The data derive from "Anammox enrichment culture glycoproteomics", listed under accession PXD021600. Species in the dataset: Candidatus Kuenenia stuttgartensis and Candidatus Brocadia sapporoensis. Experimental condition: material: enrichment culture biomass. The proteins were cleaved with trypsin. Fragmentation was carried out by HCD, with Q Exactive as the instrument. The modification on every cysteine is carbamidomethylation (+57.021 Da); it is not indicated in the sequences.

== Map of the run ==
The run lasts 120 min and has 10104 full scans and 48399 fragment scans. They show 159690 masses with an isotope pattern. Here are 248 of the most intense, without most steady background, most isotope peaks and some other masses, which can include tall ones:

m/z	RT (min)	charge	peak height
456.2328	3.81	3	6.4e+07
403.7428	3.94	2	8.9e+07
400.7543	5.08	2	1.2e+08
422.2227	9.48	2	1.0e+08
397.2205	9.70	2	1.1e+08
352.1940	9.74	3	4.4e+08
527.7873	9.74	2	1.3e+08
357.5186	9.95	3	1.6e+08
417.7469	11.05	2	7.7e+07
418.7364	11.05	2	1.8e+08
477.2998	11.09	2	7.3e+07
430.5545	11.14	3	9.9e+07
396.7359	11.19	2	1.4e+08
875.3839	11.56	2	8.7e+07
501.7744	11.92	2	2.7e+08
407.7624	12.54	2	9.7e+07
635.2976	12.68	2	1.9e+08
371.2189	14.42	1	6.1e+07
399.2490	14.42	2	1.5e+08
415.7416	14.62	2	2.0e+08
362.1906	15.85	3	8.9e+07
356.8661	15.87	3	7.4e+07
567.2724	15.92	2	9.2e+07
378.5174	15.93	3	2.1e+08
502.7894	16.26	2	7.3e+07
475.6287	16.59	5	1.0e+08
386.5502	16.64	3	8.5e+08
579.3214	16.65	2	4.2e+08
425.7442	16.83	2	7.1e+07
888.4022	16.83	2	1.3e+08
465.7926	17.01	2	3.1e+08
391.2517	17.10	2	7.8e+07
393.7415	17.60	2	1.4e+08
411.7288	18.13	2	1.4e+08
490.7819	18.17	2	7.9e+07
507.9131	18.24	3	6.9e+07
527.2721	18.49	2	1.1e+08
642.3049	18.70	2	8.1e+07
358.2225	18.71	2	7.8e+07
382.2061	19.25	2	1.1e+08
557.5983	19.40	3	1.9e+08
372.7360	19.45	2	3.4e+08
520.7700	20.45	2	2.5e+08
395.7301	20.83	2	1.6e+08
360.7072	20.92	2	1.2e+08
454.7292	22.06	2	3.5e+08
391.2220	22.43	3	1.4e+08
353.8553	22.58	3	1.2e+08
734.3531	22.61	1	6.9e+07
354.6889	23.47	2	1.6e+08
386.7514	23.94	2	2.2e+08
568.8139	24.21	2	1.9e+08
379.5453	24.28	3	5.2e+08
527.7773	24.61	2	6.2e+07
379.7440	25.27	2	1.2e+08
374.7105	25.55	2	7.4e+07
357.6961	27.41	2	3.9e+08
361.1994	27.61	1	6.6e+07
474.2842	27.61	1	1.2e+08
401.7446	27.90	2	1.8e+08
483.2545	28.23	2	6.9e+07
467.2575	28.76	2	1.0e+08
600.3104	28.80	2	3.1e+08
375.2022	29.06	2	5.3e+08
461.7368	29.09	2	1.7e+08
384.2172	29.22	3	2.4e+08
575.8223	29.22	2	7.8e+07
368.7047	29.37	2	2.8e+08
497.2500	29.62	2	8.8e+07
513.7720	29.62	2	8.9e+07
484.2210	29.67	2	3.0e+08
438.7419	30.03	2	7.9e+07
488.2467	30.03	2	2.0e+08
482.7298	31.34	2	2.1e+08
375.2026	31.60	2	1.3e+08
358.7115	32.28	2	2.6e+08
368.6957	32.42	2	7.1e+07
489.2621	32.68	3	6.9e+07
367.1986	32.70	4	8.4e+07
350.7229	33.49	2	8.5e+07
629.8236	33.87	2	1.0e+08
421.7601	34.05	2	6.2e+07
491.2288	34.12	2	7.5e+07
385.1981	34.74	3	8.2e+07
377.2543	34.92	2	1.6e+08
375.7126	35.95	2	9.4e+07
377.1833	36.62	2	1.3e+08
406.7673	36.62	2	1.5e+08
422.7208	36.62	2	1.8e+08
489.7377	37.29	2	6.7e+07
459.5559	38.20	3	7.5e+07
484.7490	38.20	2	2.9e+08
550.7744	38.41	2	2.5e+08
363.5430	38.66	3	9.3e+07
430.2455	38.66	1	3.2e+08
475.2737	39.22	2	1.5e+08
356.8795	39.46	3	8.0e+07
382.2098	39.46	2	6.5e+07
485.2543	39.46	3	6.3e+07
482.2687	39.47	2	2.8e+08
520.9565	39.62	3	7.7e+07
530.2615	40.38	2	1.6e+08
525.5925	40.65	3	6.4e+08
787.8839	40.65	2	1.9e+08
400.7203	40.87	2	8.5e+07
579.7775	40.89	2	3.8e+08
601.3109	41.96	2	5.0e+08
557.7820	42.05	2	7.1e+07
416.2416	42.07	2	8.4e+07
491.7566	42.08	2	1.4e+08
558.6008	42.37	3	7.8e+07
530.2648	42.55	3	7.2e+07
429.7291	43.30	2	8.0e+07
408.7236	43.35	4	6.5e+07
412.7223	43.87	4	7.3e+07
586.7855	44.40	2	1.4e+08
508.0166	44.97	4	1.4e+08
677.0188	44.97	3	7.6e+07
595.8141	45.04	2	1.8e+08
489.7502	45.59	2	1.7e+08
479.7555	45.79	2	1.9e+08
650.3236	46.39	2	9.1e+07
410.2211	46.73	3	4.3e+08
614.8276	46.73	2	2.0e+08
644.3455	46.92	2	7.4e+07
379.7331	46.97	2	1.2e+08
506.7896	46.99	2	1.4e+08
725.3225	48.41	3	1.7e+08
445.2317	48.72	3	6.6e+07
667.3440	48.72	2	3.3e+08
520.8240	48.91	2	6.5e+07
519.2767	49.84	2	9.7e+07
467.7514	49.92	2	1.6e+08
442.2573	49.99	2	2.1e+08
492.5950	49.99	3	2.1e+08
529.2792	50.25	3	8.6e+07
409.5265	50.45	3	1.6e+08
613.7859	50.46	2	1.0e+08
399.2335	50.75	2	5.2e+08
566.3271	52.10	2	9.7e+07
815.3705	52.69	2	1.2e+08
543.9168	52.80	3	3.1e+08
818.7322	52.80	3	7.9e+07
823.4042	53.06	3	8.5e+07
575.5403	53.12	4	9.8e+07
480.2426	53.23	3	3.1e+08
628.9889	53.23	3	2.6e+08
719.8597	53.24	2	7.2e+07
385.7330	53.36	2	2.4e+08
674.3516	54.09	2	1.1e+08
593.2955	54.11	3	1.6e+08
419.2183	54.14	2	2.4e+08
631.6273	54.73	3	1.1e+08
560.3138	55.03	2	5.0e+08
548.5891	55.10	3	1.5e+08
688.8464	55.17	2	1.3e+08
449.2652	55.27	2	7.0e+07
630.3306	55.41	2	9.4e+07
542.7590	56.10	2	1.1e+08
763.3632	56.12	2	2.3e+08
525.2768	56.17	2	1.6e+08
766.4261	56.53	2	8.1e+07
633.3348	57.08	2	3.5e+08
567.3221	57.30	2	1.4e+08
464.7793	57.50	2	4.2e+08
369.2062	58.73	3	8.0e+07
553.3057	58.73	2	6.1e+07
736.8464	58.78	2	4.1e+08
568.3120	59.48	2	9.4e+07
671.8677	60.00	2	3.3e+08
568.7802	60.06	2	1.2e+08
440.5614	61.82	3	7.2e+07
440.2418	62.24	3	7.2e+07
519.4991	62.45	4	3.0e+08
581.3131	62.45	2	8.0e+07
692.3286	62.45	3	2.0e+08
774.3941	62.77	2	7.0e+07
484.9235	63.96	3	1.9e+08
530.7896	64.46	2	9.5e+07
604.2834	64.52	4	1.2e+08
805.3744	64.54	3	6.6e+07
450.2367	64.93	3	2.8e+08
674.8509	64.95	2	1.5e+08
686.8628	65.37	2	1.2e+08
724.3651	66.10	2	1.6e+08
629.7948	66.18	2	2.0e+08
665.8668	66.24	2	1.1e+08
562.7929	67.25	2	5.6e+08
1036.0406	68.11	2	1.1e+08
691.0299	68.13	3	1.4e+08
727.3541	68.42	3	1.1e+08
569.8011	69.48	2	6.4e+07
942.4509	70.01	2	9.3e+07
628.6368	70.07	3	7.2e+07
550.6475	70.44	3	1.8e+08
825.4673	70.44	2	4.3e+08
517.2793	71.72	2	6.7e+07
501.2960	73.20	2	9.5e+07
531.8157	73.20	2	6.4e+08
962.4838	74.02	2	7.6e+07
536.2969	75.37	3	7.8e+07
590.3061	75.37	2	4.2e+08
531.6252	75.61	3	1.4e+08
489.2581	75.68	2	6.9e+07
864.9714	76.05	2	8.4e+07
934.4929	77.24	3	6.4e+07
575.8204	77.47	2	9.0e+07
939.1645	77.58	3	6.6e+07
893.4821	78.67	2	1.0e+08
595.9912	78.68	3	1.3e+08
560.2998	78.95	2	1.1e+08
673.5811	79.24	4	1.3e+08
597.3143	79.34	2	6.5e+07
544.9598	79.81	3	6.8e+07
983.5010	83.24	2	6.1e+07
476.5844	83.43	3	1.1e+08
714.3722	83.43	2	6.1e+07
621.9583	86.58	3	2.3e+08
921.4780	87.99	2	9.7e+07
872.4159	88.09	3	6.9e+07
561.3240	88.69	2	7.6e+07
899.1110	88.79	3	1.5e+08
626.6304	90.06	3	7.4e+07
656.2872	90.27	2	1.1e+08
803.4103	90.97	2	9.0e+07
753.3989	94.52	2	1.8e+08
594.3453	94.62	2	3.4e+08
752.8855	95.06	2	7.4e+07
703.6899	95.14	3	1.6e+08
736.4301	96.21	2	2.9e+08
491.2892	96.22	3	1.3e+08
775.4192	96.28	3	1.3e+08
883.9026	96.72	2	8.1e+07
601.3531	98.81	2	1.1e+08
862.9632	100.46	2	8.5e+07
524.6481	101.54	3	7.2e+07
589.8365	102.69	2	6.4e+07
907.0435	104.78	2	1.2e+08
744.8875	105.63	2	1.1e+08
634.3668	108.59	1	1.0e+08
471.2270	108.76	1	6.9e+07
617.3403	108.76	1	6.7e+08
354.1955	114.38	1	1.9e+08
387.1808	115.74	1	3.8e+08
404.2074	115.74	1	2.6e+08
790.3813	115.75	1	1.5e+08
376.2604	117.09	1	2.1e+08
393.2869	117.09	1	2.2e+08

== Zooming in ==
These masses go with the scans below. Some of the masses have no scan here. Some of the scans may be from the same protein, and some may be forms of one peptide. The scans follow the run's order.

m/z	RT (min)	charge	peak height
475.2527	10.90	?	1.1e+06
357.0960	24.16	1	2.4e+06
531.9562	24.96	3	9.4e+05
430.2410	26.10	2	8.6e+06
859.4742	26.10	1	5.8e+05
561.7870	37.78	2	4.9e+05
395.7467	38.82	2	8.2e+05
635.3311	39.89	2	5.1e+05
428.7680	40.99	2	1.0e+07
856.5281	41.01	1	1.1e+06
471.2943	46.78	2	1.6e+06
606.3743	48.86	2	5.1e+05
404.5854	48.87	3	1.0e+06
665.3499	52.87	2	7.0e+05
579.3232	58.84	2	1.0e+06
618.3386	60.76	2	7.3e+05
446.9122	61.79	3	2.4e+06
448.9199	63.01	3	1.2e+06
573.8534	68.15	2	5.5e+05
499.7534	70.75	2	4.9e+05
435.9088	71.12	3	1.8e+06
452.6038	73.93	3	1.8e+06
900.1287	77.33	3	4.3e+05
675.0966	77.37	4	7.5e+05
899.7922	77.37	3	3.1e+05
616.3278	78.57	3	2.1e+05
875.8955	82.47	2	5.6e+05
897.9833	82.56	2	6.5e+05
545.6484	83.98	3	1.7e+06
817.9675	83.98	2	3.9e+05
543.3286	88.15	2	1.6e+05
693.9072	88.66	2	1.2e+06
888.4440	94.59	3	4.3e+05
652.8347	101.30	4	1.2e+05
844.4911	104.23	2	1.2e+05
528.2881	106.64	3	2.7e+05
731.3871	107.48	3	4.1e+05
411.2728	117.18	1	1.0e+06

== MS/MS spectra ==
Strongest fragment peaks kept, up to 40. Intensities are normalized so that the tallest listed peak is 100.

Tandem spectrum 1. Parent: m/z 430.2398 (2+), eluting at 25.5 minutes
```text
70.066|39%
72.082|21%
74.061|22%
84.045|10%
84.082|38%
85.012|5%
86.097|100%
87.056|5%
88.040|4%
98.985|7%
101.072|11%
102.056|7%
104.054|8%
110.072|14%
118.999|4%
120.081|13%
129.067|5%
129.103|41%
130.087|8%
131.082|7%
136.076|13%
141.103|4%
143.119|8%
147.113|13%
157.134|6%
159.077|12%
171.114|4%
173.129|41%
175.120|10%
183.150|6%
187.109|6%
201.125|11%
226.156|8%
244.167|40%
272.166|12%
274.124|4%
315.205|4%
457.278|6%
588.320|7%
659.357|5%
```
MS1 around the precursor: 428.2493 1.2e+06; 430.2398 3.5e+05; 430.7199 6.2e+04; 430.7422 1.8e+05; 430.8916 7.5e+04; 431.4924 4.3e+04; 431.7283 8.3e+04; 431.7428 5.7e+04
Annotated peaks:
y1	147.113
y2	244.167
y3	315.205
y5	457.278
y6	588.320
b2	159.077
y1-H2O	129.103
y1-NH3	130.087
y2-H2O	226.156
a1	74.061
a2	131.082
int GL-CO	143.119
int GL	171.114
int MAA	274.124
imm P	70.066
imm K-NH3	84.082
imm L/I	86.097
imm M	104.054
ID: TGLMAAAPK, 0.95
Source protein: DUF116 domain-containing protein (KsCSTR_40260, Q1Q7Q0, Kuenenia stuttgartiensis)

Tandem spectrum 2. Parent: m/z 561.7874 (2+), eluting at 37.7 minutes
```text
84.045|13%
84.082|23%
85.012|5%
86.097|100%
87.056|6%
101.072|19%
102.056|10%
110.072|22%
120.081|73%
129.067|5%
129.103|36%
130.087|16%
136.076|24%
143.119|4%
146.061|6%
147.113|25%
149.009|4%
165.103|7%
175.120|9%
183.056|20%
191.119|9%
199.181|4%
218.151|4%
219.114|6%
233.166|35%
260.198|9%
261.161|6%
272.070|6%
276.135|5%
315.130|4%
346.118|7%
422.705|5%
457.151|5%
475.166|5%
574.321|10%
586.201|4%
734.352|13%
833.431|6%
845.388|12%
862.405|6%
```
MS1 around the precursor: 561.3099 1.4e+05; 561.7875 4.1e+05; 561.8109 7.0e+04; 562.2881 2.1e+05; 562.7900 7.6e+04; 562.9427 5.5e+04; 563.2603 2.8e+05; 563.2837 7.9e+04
Annotated peaks:
y1	147.113
y2	260.198
y5	574.321
y6	734.352
y7	862.405
b2	261.161
y1-H2O	129.103
y1-NH3	130.087
y7-NH3	845.388
y7-H2O(2+)	422.705
a2	233.166
int FQ	276.135
int GQE	315.130
int QCG	346.118
int CGQE	475.166
imm E-H2O	84.045
imm K-NH3	84.082
imm L/I	86.097
imm Q	101.072
imm E	102.056
imm F	120.081
ID: LFQCGQELK, 0.99
Source protein: Methylenetetrahydrofolate reductase (metF, Q1PVP9, Kuenenia stuttgartiensis)

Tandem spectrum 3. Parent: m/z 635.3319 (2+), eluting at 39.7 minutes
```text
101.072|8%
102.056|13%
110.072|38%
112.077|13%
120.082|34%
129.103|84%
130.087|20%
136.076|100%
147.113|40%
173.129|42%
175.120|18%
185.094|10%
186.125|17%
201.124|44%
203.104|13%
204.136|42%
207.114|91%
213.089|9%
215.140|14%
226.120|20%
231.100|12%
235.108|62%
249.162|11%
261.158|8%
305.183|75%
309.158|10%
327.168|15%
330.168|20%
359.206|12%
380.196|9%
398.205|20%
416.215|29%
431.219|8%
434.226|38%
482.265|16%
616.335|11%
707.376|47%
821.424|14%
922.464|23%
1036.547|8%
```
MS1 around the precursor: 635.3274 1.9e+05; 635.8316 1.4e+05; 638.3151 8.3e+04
Annotated peaks:
y1	147.113
y4	482.265
y6	707.376
y7	821.424
y8	922.464
b2	235.108
y1-H2O	129.103
y1-NH3	130.087
a2	207.114
int PQT-H2O	309.158
int PQT	327.168
int PQTA	398.205
imm Q	101.072
imm Y	136.076
ID: AYITNPQTAYK, 0.99
Source protein: Conserved hypothetical nirN maturation protein (nirN, Q1Q4F3, Kuenenia stuttgartiensis)

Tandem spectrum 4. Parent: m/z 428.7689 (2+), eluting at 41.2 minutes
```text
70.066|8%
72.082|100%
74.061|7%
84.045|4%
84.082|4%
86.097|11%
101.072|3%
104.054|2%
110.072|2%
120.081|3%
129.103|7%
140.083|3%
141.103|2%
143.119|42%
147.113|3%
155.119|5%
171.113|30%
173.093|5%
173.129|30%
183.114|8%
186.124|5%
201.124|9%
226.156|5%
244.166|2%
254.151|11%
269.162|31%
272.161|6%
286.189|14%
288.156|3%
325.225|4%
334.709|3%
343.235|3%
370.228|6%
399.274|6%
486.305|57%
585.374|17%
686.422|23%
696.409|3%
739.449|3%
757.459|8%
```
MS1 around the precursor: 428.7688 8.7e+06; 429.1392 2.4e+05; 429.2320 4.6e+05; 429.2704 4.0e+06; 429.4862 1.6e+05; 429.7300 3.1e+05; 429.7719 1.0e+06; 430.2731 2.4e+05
Annotated peaks:
y2	286.189
y3	399.274
y4	486.305
y5	585.374
y6	686.422
y7	757.459
b2	171.113
b3	272.161
y2-NH3	269.162
y6-H2O(2+)	334.709
y7-H2O	739.449
y7-H2O(2+)	370.228
b3-H2O	254.151
a2	143.119
a3	244.166
int AT	173.093
int TV-CO	173.129
int TV-H2O	183.114
int TV	201.124
int TVS	288.156
imm P	70.066
imm V	72.082
imm T	74.061
imm L/I	86.097
ID: VATVSLPR(+14.02), 0.90
Source protein: Trypsin (P00761, Sus scrofa), a common contaminant

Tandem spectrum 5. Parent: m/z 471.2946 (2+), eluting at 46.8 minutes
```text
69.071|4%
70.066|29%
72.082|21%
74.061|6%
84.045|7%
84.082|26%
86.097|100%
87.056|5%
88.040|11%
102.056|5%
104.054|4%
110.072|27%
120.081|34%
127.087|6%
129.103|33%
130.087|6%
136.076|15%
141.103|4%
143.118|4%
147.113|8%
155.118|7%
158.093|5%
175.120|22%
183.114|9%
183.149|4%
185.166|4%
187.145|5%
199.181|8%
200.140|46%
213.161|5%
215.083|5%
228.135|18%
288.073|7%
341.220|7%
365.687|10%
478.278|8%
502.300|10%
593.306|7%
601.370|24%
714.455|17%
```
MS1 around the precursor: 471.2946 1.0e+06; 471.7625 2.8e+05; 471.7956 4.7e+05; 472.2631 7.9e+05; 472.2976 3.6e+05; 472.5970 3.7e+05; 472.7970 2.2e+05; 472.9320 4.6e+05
Annotated peaks:
y1	175.120
y4	502.300
y5	601.370
y6	714.455
b2	228.135
b3	341.220
y1-NH3	158.093
a1	87.056
a2	200.140
int IV-CO	185.166
int IV	213.161
imm V	72.082
imm E-H2O	84.045
imm L/I	86.097
imm E	102.056
ID: NLIVVVER, 0.99
Source protein: Conserved hypothetical nirN maturation protein (nirN, Q1Q4F3, Kuenenia stuttgartiensis)

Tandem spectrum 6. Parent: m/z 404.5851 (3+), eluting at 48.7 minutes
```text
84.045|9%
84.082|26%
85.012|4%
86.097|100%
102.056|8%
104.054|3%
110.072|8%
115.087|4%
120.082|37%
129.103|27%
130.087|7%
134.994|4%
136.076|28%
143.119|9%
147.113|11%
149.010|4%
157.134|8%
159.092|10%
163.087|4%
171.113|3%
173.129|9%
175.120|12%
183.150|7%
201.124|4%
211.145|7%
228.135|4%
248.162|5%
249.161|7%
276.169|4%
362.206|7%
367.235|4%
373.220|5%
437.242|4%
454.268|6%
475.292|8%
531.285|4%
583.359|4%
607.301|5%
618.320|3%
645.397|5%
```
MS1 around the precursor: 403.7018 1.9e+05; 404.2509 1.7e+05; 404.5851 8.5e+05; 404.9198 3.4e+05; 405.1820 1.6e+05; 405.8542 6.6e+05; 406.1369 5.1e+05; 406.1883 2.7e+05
Annotated peaks:
y1	147.113
y2	248.162
y3	362.206
y4	475.292
y6	645.397
b4	454.268
y1-H2O	129.103
y1-NH3	130.087
b4-NH3	437.242
imm K-NH3	84.082
imm L/I	86.097
ID: DKPLIGIINTK, 0.99
Source protein: Conserved hypothetical nirN maturation protein (nirN, Q1Q4F3, Kuenenia stuttgartiensis)

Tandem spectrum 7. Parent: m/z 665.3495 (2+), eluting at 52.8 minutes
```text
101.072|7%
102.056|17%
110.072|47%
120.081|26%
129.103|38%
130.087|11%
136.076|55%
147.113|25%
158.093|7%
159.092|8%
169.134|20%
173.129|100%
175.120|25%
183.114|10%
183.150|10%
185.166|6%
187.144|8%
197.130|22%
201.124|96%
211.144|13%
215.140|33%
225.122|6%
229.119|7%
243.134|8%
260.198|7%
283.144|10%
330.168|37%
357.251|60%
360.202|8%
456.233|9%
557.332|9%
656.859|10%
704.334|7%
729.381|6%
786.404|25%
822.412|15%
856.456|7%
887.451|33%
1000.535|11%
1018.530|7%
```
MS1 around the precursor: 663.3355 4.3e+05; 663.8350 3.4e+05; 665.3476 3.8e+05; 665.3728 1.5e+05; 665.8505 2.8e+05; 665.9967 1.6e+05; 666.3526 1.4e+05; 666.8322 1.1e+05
Annotated peaks:
y1	147.113
y2	260.198
y3	357.251
y5	557.332
y7	729.381
y8	786.404
y9	887.451
y10	1000.535
b2	201.124
b3	330.168
y1-H2O	129.103
y1-NH3	130.087
b2-H2O	183.114
a2	173.129
int PL-CO	183.150
int IT-CO	187.144
int IT-H2O	197.130
int PL	211.144
int IT	215.140
int LE-H2O	225.122
int LE	243.134
imm E	102.056
ID: SLEITGGDAEPLK, 0.99
Source protein: Conserved hypothetical nirN maturation protein (nirN, Q1Q4F3, Kuenenia stuttgartiensis)

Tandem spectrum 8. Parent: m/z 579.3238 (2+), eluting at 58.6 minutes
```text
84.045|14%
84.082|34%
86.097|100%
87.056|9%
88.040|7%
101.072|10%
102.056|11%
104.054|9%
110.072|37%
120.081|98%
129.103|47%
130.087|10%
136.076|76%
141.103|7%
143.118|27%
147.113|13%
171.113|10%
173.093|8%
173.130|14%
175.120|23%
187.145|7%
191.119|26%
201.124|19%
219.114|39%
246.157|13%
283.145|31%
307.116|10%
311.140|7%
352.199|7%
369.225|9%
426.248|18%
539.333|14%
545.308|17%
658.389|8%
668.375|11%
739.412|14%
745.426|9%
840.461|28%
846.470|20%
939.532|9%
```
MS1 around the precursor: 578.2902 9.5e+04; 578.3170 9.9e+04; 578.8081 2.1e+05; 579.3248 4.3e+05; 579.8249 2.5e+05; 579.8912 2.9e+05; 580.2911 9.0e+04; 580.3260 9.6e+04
Annotated peaks:
y1	175.120
y3	369.225
y4	426.248
y5	539.333
y6	668.375
y7	739.412
y8	840.461
y9	939.532
b2	219.114
y3-NH3	352.199
a2	191.119
int AV-CO	143.118
int AV	171.113
int TA	173.093
int VT-CO	173.130
int VT	201.124
imm E-H2O	84.045
imm L/I	86.097
imm E	102.056
imm F	120.081
ID: FAVTAELGPPR, 0.99
Source protein: Methylenetetrahydrofolate reductase (metF, Q1PVP9, Kuenenia stuttgartiensis)
Probably co-isolated: FYTSLGIEAR [z=2] - y2 246.157, b2 311.140, y5 545.308, y6 658.389, y7 745.426, y8 846.470

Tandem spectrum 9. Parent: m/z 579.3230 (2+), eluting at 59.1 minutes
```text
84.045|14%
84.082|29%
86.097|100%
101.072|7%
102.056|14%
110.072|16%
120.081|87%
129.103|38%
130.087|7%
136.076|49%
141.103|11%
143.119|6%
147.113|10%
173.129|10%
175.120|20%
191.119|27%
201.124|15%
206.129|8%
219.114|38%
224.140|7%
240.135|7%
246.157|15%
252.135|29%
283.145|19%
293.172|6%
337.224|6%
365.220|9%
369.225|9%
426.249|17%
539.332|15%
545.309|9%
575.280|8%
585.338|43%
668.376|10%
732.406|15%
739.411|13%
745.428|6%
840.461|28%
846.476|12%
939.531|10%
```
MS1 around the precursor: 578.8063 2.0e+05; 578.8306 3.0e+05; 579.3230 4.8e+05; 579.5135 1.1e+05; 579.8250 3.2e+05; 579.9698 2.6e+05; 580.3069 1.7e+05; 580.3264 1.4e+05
The same precursor as scan 8. The peaks in common include scan 8's y1, y3, y4, y5, y6, y7, y8 and y9.
Annotated peaks:
y1	175.120
y3	369.225
y4	426.249
y5	539.332
y6	668.376
y7	739.411
y8	840.461
y9	939.531
b2	219.114
a2	191.119
int VT-CO	173.129
int VT	201.124
int GPP	252.135
int LGPP	365.220
imm E-H2O	84.045
imm L/I	86.097
imm E	102.056
imm F	120.081
ID: FAVTAELGPPR, 0.99
Source protein: Methylenetetrahydrofolate reductase (metF, Q1PVP9, Kuenenia stuttgartiensis)

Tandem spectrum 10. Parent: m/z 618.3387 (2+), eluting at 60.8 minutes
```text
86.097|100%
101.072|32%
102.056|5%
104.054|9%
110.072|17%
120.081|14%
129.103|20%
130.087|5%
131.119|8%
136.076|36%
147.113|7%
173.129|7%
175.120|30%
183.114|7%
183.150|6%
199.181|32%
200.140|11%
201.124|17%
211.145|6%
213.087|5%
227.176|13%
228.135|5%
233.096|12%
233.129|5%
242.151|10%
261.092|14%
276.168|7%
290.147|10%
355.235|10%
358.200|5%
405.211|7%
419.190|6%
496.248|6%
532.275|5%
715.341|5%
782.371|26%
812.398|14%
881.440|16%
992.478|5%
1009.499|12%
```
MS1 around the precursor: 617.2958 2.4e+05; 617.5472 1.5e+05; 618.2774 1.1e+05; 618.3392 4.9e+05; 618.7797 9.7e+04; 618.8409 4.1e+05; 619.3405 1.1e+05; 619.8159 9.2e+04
Annotated peaks:
y1	175.120
y2	290.147
y3	419.190
y4	532.275
y6	782.371
y7	881.440
y8	1009.499
b2	227.176
b3	355.235
y8-NH3	992.478
y8-H2O(2+)	496.248
a2	199.181
int SI-CO	173.129
int SI-H2O	183.114
int QV-CO	200.140
int SI	201.124
int QV	228.135
int LQ	242.151
imm L/I	86.097
imm Q	101.072
imm E	102.056
imm Y	136.076
ID: LLQVYSIEDR, 0.99
Source protein: Conserved hypothetical nirN maturation protein (nirN, Q1Q4F3, Kuenenia stuttgartiensis)

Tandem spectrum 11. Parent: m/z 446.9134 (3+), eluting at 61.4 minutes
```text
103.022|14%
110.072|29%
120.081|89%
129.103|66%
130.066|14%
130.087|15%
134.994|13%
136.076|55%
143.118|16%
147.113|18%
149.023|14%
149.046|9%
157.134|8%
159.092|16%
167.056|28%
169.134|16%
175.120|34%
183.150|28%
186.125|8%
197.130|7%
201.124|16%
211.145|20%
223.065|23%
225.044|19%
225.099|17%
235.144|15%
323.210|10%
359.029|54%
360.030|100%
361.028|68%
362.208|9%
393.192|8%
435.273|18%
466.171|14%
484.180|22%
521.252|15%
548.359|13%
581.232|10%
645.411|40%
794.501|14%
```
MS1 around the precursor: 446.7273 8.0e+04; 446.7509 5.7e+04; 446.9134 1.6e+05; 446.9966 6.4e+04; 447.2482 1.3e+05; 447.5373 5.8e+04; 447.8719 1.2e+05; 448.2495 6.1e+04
Annotated peaks:
y1	175.120
y3	435.273
y4	548.359
y5	645.411
y5(2+)	323.210
b2	225.099
b5	484.180
b6	581.232
b5-H2O	466.171
imm H	110.072
imm F	120.081
ID: SHSGDPIPIIFR, 0.99
Source protein: 2,3-bisphosphoglycerate-independent phosphoglycerate mutase 1 (apgM1, Q1Q1J1, Kuenenia stuttgartiensis)

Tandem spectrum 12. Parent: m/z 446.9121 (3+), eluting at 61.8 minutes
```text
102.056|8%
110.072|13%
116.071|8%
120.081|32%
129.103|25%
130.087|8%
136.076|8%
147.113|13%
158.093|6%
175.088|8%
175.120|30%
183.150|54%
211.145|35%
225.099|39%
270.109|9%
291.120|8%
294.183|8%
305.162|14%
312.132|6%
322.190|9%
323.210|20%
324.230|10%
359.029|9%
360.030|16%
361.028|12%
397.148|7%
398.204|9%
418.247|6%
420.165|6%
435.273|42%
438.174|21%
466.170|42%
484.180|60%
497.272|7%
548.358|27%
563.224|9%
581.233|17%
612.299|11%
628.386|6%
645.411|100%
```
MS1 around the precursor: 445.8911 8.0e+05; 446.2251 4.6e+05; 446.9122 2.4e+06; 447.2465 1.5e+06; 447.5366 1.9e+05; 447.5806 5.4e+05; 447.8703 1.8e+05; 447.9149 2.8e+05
The same precursor as scan 11 and at about the same time. Shared peaks include scan 11's b2, b5, b6, y1, y3, y4, y5 and y5(2+).
Annotated peaks:
y1	175.120
y2	322.190
y3	435.273
y4	548.358
y5	645.411
y5(2+)	323.210
b2	225.099
b3	312.132
b5	484.180
b6	581.233
b6(2+)	291.120
y1-NH3	158.093
y2-NH3	305.162
y3-NH3	418.247
y5-NH3	628.386
b5-H2O	466.170
b6-H2O	563.224
int PI-CO	183.150
int PI	211.145
int GDP	270.109
int IPI	324.230
int HSGD	397.148
imm H	110.072
imm F	120.081
ID: SHSGDPIPIIFR, 0.99
Source protein: 2,3-bisphosphoglycerate-independent phosphoglycerate mutase 1 (apgM1, Q1Q1J1, Kuenenia stuttgartiensis)

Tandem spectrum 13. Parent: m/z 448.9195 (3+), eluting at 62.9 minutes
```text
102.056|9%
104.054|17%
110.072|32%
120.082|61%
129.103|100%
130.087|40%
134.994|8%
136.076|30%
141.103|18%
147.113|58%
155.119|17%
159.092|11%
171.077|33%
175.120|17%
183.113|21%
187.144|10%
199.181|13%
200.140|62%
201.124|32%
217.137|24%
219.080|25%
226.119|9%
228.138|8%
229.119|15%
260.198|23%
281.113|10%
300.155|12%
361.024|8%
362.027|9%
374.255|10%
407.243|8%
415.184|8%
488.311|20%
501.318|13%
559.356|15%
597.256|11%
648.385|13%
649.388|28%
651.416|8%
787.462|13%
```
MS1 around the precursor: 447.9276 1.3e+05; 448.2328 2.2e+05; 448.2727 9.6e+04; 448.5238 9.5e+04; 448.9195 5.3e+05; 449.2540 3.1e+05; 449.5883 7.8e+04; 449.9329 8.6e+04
Annotated peaks:
y1	147.113
y2	260.198
y3(2+)	187.144
y4	488.311
y7	787.462
b2	228.138
y1-H2O	129.103
y1-NH3	130.087
a2	200.140
int DLA	300.155
int DLAD	415.184
ID: NLSDKDLADIIK, 0.99
Source protein: Conserved hypothetical nirN maturation protein (nirN, Q1Q4F3, Kuenenia stuttgartiensis)

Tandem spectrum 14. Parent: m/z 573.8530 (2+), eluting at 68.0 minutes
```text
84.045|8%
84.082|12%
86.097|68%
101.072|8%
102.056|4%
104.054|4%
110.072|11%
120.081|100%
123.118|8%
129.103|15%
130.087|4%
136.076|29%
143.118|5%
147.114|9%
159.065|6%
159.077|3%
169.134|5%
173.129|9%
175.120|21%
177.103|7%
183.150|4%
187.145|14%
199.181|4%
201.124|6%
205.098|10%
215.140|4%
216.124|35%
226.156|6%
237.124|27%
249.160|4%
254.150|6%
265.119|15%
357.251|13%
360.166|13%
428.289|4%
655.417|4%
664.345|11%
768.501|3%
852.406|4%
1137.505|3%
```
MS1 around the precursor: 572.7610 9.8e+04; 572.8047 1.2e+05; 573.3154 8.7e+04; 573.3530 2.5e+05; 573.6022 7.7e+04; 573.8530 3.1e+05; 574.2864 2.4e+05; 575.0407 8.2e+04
Annotated peaks:
y1	147.114
y3	357.251
y4	428.289
y7	655.417
y8	768.501
b2	265.119
y1-H2O	129.103
y1-NH3	130.087
a2	237.124
imm K-NH3	84.082
imm L/I	86.097
imm Y	136.076
ID: TYILAGVAPLK at M+1, 0.90
Source protein: Methylenetetrahydrofolate reductase (metF, Q1PVP9, Kuenenia stuttgartiensis)

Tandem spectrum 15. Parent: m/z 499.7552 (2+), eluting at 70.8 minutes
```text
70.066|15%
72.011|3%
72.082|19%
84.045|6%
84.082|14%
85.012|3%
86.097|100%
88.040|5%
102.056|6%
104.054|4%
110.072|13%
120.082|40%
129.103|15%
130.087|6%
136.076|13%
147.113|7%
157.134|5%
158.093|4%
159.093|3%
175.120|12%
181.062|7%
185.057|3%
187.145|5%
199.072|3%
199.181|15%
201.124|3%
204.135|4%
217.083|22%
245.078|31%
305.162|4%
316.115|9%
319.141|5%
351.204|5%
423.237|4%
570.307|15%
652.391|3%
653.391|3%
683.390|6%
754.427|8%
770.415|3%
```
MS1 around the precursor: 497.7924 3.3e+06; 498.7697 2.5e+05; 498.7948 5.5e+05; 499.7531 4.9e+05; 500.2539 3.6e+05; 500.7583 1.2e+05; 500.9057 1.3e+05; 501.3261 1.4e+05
Annotated peaks:
y1	175.120
y3	423.237
y4	570.307
y5	683.390
y6	754.427
b2	245.078
b3	316.115
y1-NH3	158.093
y2-NH3	305.162
a1	88.040
a2	217.083
imm E-H2O	84.045
imm L/I	86.097
imm E	102.056
imm F	120.082
ID: DEAIFTFR, 0.99
Source protein: Conserved hypothetical nirN maturation protein (nirN, Q1Q4F3, Kuenenia stuttgartiensis)

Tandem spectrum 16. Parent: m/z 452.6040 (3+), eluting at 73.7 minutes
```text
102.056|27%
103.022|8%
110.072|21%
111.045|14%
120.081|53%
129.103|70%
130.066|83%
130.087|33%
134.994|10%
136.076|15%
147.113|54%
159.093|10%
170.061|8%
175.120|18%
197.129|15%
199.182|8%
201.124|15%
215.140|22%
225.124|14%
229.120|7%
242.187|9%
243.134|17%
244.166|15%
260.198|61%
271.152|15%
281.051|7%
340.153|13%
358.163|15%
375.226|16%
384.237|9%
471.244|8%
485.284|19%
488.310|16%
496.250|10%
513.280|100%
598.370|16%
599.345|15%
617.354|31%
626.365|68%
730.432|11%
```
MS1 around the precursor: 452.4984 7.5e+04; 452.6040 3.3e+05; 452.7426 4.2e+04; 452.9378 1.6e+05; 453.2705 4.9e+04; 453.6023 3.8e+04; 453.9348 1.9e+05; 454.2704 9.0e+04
Annotated peaks:
y1	147.113
y2	260.198
y3	375.226
y4	488.310
y5	617.354
y6	730.432
b2	271.152
b3	384.237
b4	513.280
b5	626.365
y1-H2O	129.103
y1-NH3	130.087
y2-H2O	242.187
y5-H2O	599.345
b4-NH3	496.250
a4	485.284
a5	598.370
int LD-CO	201.124
int LE-CO	215.140
int LE-H2O	225.124
int LD	229.120
int LE	243.134
int ELD-H2O	340.153
int ELD	358.163
int LELD	471.244
imm E	102.056
ID: NRLELLELDLK, 0.99
Source protein: Uncharacterized protein (KsCSTR_02790, Q1PY32, Kuenenia stuttgartiensis)

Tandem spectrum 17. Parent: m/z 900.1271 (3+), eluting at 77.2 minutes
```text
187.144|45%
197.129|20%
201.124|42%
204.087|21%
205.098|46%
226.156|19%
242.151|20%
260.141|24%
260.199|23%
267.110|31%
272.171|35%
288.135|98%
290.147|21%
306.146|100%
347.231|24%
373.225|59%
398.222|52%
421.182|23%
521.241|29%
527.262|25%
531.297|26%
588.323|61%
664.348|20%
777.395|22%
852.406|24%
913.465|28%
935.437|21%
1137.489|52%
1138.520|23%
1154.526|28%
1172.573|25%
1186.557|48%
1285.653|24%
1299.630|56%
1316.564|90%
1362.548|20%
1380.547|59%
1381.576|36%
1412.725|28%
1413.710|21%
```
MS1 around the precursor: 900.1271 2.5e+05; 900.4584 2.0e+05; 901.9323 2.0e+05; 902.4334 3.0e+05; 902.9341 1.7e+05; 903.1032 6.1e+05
Annotated peaks:
y2	260.199
y5	588.323
y8	913.465
y11	1186.557
y12	1299.630
y13	1412.725
b3	398.222
b4	527.262
b10	1172.573
b11	1285.653
b9-H2O(2+)	521.241
ID: LFHETSENTLLIITGDHSTPCALK at M+1, 0.90
Source protein: 2,3-bisphosphoglycerate-independent phosphoglycerate mutase 1 (apgM1, Q1Q1J1, Kuenenia stuttgartiensis)

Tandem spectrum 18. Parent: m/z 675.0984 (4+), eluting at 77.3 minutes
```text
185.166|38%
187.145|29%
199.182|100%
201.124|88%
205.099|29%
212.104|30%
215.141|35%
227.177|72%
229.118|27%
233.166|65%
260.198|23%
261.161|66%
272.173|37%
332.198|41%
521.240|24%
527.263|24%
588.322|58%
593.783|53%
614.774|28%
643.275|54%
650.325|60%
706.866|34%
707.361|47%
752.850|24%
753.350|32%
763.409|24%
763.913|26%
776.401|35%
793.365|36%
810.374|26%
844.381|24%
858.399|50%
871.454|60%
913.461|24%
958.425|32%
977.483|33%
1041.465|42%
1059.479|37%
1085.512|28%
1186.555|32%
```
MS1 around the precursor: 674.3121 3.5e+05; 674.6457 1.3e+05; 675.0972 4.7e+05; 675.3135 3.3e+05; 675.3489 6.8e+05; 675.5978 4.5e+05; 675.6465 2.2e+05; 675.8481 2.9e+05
Annotated peaks:
y2	260.198
y5	588.322
y7	776.401
y8	913.461
y10	1085.512
y11	1186.555
y11(2+)	593.783
y12(2+)	650.325
y13(2+)	706.866
y14(2+)	763.409
b2	261.161
b4	527.263
b7	844.381
b8	958.425
b9	1059.479
b9-H2O	1041.465
b9-H2O(2+)	521.240
a2	233.166
int TL-CO	187.145
int LL-CO	199.182
int TL	215.141
int LL	227.177
y14(2+) 13C	763.913
ID: LFHETSENTLLIITGDHSTPCALK, 0.99
Source protein: 2,3-bisphosphoglycerate-independent phosphoglycerate mutase 1 (apgM1, Q1Q1J1, Kuenenia stuttgartiensis)

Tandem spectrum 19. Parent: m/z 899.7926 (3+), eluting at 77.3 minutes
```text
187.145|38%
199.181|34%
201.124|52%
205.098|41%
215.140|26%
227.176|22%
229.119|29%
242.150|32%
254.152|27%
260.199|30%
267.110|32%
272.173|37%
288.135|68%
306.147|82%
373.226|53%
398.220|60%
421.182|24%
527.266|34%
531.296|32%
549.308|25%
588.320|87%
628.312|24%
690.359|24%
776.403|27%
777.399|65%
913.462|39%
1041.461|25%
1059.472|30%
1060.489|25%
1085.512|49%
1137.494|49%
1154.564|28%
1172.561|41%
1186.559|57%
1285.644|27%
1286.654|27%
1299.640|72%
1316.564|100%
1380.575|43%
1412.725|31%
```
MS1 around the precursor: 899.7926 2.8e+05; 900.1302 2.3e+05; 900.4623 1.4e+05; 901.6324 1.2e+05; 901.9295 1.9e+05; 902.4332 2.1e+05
Same neutral mass as scan 18, at another charge and at about the same time. Recurring here: scan 18's b4, b9, y2, y5, y7, y8, y10 and y11.
Annotated peaks:
y2	260.199
y5	588.320
y7	776.403
y8	913.462
y10	1085.512
y11	1186.559
y12	1299.640
y13	1412.725
b3	398.220
b4	527.266
b5	628.312
b9	1059.472
b10	1172.561
b11	1285.644
b9-H2O	1041.461
b10-H2O	1154.564
int TL-CO	187.145
int LL-CO	199.181
int TL	215.140
int LL	227.176
int HE	267.110
b11 13C	1286.654
ID: LFHETSENTLLIITGDHSTPCALK, 0.99
Source protein: 2,3-bisphosphoglycerate-independent phosphoglycerate mutase 1 (apgM1, Q1Q1J1, Kuenenia stuttgartiensis)

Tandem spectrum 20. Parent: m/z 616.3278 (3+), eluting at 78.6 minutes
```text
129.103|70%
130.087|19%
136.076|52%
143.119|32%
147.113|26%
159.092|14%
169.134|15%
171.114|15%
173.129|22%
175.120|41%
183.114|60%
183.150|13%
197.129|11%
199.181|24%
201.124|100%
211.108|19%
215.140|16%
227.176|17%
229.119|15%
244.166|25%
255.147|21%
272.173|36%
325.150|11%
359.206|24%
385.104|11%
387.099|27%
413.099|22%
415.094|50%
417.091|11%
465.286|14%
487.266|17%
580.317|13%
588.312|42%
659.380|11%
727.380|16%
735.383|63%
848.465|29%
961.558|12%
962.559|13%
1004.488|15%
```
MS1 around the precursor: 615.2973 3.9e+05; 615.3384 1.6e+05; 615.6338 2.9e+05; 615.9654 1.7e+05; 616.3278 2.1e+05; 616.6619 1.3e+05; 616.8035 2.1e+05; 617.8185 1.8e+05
Annotated peaks: no ion series assigned
ID: unidentified

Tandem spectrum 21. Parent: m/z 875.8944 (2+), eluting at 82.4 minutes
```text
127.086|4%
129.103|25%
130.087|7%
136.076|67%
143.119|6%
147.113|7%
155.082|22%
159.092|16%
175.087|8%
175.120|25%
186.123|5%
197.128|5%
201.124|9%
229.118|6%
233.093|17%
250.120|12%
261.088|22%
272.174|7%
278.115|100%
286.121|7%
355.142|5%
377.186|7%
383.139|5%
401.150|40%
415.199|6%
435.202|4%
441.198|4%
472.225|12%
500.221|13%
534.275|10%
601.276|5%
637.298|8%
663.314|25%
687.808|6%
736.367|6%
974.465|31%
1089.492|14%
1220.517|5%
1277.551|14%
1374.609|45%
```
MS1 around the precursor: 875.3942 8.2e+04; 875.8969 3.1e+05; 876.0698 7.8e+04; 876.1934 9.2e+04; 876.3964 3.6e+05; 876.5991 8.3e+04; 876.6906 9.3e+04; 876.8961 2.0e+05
Annotated peaks:
y1	175.120
y3	435.202
y4	534.275
y5	663.314
y8	974.465
y9	1089.492
y11	1277.551
y12	1374.609
y12(2+)	687.808
b2	278.115
b3	377.186
b2-NH3	261.088
a2	250.120
int PG-CO	127.086
int PG	155.082
int VP	197.128
int EV-CO	201.124
int EV	229.118
int PGM	286.121
int PGMD	401.150
int VPDE	441.198
int PGMDV	500.221
imm Y	136.076
ID: YNVPGMDVPDEVMER, 0.99
Source protein: Methylenetetrahydrofolate reductase (metF, Q1PVP9, Kuenenia stuttgartiensis)

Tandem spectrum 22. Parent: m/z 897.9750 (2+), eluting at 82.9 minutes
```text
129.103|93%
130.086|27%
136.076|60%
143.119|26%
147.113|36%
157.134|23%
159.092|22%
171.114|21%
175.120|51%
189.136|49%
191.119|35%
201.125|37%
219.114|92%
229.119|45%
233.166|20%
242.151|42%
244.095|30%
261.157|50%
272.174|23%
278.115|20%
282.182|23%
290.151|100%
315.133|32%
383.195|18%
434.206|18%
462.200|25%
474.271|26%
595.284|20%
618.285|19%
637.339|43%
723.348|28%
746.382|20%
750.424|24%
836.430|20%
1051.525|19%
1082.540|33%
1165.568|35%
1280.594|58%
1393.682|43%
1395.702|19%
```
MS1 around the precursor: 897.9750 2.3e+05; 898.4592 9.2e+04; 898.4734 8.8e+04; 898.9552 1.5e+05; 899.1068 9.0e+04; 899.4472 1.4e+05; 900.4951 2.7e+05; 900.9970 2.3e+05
Annotated peaks:
y1	147.113
y2	261.157
y4	474.271
y5	637.339
y6	750.424
b4	315.133
b5	462.200
y1-H2O	129.103
y1-NH3	130.086
a5	434.206
int GAD	244.095
imm Y	136.076
ID: AGADFIQTQIIYNVNK, 0.90
Source protein: Methylenetetrahydrofolate reductase (metF, Q1PVP9, Kuenenia stuttgartiensis)

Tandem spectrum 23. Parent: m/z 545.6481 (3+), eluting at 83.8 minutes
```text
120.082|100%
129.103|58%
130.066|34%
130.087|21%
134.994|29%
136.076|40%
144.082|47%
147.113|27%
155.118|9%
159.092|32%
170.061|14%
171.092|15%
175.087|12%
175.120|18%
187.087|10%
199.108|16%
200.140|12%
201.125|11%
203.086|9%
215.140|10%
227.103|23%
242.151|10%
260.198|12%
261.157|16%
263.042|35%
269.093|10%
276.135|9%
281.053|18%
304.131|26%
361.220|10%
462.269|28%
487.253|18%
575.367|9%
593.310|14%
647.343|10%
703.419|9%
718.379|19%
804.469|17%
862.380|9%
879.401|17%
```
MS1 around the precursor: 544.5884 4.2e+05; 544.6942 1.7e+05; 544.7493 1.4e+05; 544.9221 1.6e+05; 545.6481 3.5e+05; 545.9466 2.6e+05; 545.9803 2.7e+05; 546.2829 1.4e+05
Annotated peaks:
y1	147.113
y2	260.198
y5	575.367
y6	703.419
y7	804.469
b5	647.343
b6	718.379
y1-H2O	129.103
y1-NH3	130.087
imm F	120.082
ID: KIEEFAITQMALLK, 0.99
Source protein: Uncharacterized protein (KsCSTR_02790, Q1PY32, Kuenenia stuttgartiensis)

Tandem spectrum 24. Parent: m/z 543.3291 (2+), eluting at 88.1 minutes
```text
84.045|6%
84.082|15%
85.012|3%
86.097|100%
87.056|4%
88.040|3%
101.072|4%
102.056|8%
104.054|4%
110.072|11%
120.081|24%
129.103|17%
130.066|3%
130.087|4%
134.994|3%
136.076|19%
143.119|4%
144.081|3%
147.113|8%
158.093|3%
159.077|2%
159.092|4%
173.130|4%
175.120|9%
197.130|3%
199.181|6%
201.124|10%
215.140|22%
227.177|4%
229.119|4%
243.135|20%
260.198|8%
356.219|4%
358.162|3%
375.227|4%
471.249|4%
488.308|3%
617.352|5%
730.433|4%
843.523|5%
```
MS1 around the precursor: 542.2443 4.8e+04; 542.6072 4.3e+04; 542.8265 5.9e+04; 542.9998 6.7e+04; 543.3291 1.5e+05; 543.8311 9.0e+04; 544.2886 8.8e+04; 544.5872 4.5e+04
Compared with scan 16, this peptide measures about 270.15 Da lighter. The peaks in common include that scan's y1, y2, y3, y4, y5 and y6. Shifted by that mass: that scan's b4 to 243.135 (b2 here), b5 to 356.219 (b3 here).
Annotated peaks:
y1	147.113
y2	260.198
y3	375.227
y4	488.308
y5	617.352
y6	730.433
y7	843.523
b2	243.135
b3	356.219
y1-H2O	129.103
y1-NH3	130.087
a2	215.140
int LL-CO	199.181
int LD-CO	201.124
int LL	227.177
int LD	229.119
int ELD	358.162
int LELD	471.249
imm E-H2O	84.045
imm K-NH3	84.082
imm L/I	86.097
imm D	88.040
imm E	102.056
ID: LELLELDLK, 0.99
Source protein: Uncharacterized protein (KsCSTR_02790, Q1PY32, Kuenenia stuttgartiensis)

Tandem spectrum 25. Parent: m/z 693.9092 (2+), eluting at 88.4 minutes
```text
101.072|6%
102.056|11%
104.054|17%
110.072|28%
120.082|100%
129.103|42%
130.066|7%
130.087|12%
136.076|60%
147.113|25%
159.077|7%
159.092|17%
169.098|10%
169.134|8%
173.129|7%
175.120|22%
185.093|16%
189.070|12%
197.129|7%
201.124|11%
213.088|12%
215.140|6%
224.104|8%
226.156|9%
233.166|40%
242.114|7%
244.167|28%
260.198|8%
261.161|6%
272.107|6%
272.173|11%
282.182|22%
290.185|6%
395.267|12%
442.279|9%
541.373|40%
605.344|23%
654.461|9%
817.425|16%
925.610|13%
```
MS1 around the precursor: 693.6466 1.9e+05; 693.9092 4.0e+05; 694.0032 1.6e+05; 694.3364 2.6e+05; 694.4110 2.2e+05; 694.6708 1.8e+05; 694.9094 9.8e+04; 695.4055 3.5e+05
Annotated peaks:
y1	147.113
y2	260.198
y5	541.373
y6	654.461
y9	925.610
b2	189.070
y1-H2O	129.103
y1-NH3	130.087
b3-H2O	272.107
imm M	104.054
ID: MGTTASALLPALLK, 0.90
Source protein: Conserved hypothetical nirN maturation protein (nirN, Q1Q4F3, Kuenenia stuttgartiensis)

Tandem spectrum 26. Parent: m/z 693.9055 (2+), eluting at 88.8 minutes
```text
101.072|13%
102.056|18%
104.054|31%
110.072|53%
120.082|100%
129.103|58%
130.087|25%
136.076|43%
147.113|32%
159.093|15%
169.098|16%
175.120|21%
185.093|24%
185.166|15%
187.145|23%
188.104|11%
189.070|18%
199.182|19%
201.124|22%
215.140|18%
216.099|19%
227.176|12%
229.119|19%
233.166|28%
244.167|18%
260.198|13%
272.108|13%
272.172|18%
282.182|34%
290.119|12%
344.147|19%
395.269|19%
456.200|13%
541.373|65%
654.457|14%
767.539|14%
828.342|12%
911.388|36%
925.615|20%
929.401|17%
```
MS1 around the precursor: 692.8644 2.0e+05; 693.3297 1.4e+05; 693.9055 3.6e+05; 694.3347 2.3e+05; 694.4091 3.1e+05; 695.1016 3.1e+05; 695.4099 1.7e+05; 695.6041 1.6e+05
The same precursor as scan 25 and at about the same time. Recurring here: scan 25's b2, y1, y2, y5, y6 and y9.
Annotated peaks:
y1	147.113
y2	260.198
y5	541.373
y6	654.457
y7	767.539
y9	925.615
b2	189.070
b3	290.119
y1-H2O	129.103
y1-NH3	130.087
b3-H2O	272.108
int LPA	282.182
int ALLP	395.269
imm M	104.054
ID: MGTTASALLPALLK, 0.99
Source protein: Conserved hypothetical nirN maturation protein (nirN, Q1Q4F3, Kuenenia stuttgartiensis)

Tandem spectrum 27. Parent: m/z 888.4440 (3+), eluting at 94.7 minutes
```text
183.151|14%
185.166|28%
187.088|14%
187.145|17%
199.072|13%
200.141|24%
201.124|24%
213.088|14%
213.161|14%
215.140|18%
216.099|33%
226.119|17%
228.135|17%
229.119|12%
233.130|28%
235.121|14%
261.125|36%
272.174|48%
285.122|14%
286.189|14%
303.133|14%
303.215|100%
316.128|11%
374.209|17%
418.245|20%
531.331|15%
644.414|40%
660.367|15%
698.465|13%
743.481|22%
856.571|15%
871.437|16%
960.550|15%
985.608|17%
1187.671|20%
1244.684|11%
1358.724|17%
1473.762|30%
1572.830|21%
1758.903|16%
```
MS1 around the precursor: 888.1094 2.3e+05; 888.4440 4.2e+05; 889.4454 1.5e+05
Annotated peaks:
y2	303.215
y3	418.245
y4	531.331
y5	644.414
y6	743.481
y7	856.571
y8	985.608
y10	1187.671
y11	1244.684
y12	1358.724
y13	1473.762
y14	1572.830
y15	1758.903
b2	216.099
b3	303.133
y2-NH3	286.189
y15-NH3(2+)	871.437
b2-NH3	199.072
b3-H2O	285.122
int LV-CO	185.166
int ID-CO	201.124
int LV	213.161
int ID	229.119
int PY-CO	233.130
int PY	261.125
int NSN	316.128
int PYL	374.209
ID: TNSNNPYLWVDNGSDELVLIDKR at M+1, 0.60 or TNSNN(+0.98)PYLWVDNGSDELVLIDKR, 0.20 or TNSN(+0.98)NPYLWVDNGSDELVLIDKR, 0.20
A deamidated peptide is hard to tell from a heavier isotope of the unmodified one.
Source protein: Conserved hypothetical nirN maturation protein (nirN, Q1Q4F3, Kuenenia stuttgartiensis)

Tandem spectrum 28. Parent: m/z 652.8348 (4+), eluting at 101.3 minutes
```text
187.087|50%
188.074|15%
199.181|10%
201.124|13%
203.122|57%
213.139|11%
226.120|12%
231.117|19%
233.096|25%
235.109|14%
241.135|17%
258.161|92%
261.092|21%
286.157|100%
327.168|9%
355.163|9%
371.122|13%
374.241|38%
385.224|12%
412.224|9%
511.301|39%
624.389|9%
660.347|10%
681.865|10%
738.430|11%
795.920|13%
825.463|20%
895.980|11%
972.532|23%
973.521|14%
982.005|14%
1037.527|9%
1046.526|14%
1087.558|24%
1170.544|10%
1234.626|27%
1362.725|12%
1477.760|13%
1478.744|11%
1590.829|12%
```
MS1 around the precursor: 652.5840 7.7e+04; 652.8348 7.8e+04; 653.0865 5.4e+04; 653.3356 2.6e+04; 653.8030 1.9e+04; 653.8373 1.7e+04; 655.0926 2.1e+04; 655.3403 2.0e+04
Annotated peaks:
y4	374.241
y5	511.301
y6	624.389
y7	738.430
y8	825.463
y9	972.532
y10	1087.558
y11	1234.626
y12	1362.725
y12(2+)	681.865
y13	1477.760
y14	1590.829
y14(2+)	795.920
y16(2+)	895.980
y18(2+)	982.005
y19(2+)	1046.526
b2	286.157
b3	385.224
y19-H2O(2+)	1037.527
a2	258.161
int SI	201.124
int VM-CO	203.122
int VM	231.117
int ME-CO	233.096
int FS	235.109
int ME	261.092
ID: VWVMEGDSILDKFDFSNIHGGLK at M+1, 0.99
Source protein: Conserved hypothetical nirN maturation protein (nirN, Q1Q4F3, Kuenenia stuttgartiensis)

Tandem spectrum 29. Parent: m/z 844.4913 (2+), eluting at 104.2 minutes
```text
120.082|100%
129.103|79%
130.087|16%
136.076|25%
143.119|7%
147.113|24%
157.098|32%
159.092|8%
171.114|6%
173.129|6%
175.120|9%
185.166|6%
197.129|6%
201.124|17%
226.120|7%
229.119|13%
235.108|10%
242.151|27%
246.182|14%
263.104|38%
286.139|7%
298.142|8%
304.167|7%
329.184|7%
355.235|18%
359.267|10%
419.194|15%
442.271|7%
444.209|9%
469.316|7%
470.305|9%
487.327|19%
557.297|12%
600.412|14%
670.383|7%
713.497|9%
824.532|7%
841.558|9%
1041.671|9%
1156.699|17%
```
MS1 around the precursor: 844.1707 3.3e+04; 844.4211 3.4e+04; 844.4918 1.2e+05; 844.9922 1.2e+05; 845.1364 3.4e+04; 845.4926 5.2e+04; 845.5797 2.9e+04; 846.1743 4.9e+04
Annotated peaks:
y1	147.113
y2	246.182
y3	359.267
y4	487.327
y5	600.412
y6	713.497
y7	841.558
y9	1041.671
y10	1156.699
b2	157.098
b3	304.167
b4	419.194
y1-NH3	130.087
y4-H2O	469.316
y4-NH3	470.305
y7-NH3	824.532
a2	129.103
int SI-CO	173.129
int SI	201.124
int DI	229.119
int FD-CO	235.108
int IQ	242.151
int FD	263.104
int SIQ	329.184
int IQL	355.235
int SIQL	442.271
int DSIQ	444.209
imm F	120.082
ID: GVFDIDSIQLIQIVK, 0.99
Source protein: Methylenetetrahydrofolate reductase (metF, Q1PVP9, Kuenenia stuttgartiensis)

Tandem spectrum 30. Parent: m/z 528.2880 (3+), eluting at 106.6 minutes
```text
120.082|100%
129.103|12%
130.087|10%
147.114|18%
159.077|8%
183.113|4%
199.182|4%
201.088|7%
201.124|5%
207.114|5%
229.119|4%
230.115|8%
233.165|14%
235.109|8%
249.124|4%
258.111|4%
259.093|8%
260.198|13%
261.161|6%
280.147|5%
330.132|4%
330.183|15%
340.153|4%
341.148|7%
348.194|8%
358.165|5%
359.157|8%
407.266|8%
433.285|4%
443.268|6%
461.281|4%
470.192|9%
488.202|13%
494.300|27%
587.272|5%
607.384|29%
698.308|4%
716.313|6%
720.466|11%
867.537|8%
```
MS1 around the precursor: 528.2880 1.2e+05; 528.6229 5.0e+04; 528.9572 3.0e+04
Annotated peaks:
y1	147.114
y2	260.198
y3	407.266
y4	494.300
y5	607.384
y6	720.466
y7	867.537
b2	159.077
b3	230.115
b4	359.157
b5	488.202
b6	587.272
b7	716.313
y1-H2O	129.103
y1-NH3	130.087
b4-H2O	341.148
b5-H2O	470.192
b7-H2O	698.308
int LS-H2O	183.113
int AE	201.088
int LS	201.124
int SF-CO	207.114
int EV	229.119
int FL-CO	233.165
int SF	235.109
int GAE	258.111
int EE	259.093
int FL	261.161
int AEE	330.132
int LSF-H2O	330.183
int EEV-H2O	340.153
int LSF	348.194
int EEV	358.165
int FLLS	461.281
imm F	120.082
ID: TGAEEVEFLLSFIK, 0.99
Source protein: Conserved hypothetical nirN maturation protein (nirN, Q1Q4F3, Kuenenia stuttgartiensis)

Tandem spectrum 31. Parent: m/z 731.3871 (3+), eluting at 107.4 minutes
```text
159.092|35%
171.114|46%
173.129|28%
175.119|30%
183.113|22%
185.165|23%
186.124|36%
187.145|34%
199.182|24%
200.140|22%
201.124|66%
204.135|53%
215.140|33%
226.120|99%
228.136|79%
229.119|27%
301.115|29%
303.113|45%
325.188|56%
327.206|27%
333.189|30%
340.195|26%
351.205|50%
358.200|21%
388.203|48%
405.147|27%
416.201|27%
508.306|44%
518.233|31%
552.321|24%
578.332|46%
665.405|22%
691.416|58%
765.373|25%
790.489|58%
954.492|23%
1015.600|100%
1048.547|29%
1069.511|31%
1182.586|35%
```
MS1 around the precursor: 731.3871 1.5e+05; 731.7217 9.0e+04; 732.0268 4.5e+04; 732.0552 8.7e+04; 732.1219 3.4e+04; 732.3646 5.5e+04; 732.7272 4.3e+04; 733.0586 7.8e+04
Annotated peaks:
y2	204.135
y3	351.205
y5	578.332
y6	691.416
y7	790.489
y9	1015.600
y9(2+)	508.306
b4	303.113
b5	416.201
y2-H2O	186.124
a5	388.203
int PQV	325.188
int VLN	327.206
int TGMD	405.147
int PQVLN	552.321
int PQVLNL	665.405
ID: GGMGIITGMDIMPQVLNLFGK, 0.90
Source protein: 2,3-bisphosphoglycerate-independent phosphoglycerate mutase 1 (apgM1, Q1Q1J1, Kuenenia stuttgartiensis)

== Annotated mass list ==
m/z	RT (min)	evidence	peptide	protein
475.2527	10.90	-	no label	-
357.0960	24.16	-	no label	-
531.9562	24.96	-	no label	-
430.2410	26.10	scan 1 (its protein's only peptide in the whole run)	TGLMAAAPK	DUF116 domain-containing protein (Q1Q7Q0) (rests on one peptide)
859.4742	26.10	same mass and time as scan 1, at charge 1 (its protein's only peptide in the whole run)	TGLMAAAPK	DUF116 domain-containing protein (Q1Q7Q0) (rests on one peptide)
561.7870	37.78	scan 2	LFQCGQELK	metF
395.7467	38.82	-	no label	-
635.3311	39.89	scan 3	AYITNPQTAYK	nirN
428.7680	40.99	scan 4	VATVSLPR(+14.02)	Trypsin (P00761) of Sus scrofa, a contaminant
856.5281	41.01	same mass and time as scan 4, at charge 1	VATVSLPR(+14.02)	Trypsin (P00761) of Sus scrofa, a contaminant
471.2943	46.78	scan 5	NLIVVVER	nirN
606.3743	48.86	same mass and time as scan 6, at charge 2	DKPLIGIINTK	nirN
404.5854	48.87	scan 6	DKPLIGIINTK	nirN
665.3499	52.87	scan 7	SLEITGGDAEPLK	nirN
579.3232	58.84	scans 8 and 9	FAVTAELGPPR	metF
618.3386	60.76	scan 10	LLQVYSIEDR	nirN
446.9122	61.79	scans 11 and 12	SHSGDPIPIIFR	apgM1
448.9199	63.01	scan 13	NLSDKDLADIIK	nirN
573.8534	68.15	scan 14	TYILAGVAPLK at M+1	metF
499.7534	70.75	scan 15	DEAIFTFR	nirN
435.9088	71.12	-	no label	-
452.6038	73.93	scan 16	NRLELLELDLK	Uncharacterized protein (Q1PY32)
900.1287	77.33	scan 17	LFHETSENTLLIITGDHSTPCALK at M+1	apgM1
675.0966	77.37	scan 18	LFHETSENTLLIITGDHSTPCALK	apgM1
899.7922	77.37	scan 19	LFHETSENTLLIITGDHSTPCALK	apgM1
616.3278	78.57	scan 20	no label	-
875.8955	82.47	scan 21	YNVPGMDVPDEVMER	metF
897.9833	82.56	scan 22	AGADFIQTQIIYNVNK	metF
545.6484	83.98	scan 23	KIEEFAITQMALLK	Uncharacterized protein (Q1PY32)
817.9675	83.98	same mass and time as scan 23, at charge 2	KIEEFAITQMALLK	Uncharacterized protein (Q1PY32)
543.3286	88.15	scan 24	LELLELDLK	Uncharacterized protein (Q1PY32)
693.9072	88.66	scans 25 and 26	MGTTASALLPALLK	nirN
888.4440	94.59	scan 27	TNSNNPYLWVDNGSDELVLIDKR at M+1 (uncertain)	nirN
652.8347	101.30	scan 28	VWVMEGDSILDKFDFSNIHGGLK at M+1	nirN
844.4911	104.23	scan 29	GVFDIDSIQLIQIVK	metF
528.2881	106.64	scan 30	TGAEEVEFLLSFIK	nirN
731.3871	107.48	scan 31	GGMGIITGMDIMPQVLNLFGK	apgM1
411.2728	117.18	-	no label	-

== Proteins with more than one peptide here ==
- Scans 2, 8, 9, 14, 21, 22 and 29: 6 peptides of Methylenetetrahydrofolate reductase (metF, Q1PVP9, Kuenenia stuttgartiensis). These scans cover residues 20-30, 126-140, 147-155, 187-202, 219-229 and 239-253 of its 313 residues.
- Scans 3, 5, 6, 7, 10, 13, 15, 25, 26, 27, 28 and 30: 11 peptides of Conserved hypothetical nirN maturation protein (nirN, Q1Q4F3, Kuenenia stuttgartiensis). These scans cover residues 53-78, 120-132, 138-145, 150-172, 265-283, 317-326, 389-411, 524-534 and 548-561 of its 569 residues.
- Scans 11, 12, 17, 18, 19 and 31: 3 peptides of 2,3-bisphosphoglycerate-independent phosphoglycerate mutase 1 (apgM1, Q1Q1J1, Kuenenia stuttgartiensis). These scans cover residues 327-362 and 382-402 of its 408 residues.
- Scans 16, 23 and 24: 3 peptides of Uncharacterized protein (KsCSTR_02790, Q1PY32, Kuenenia stuttgartiensis). These scans cover residues 7-17 and 45-58 of its 67 residues.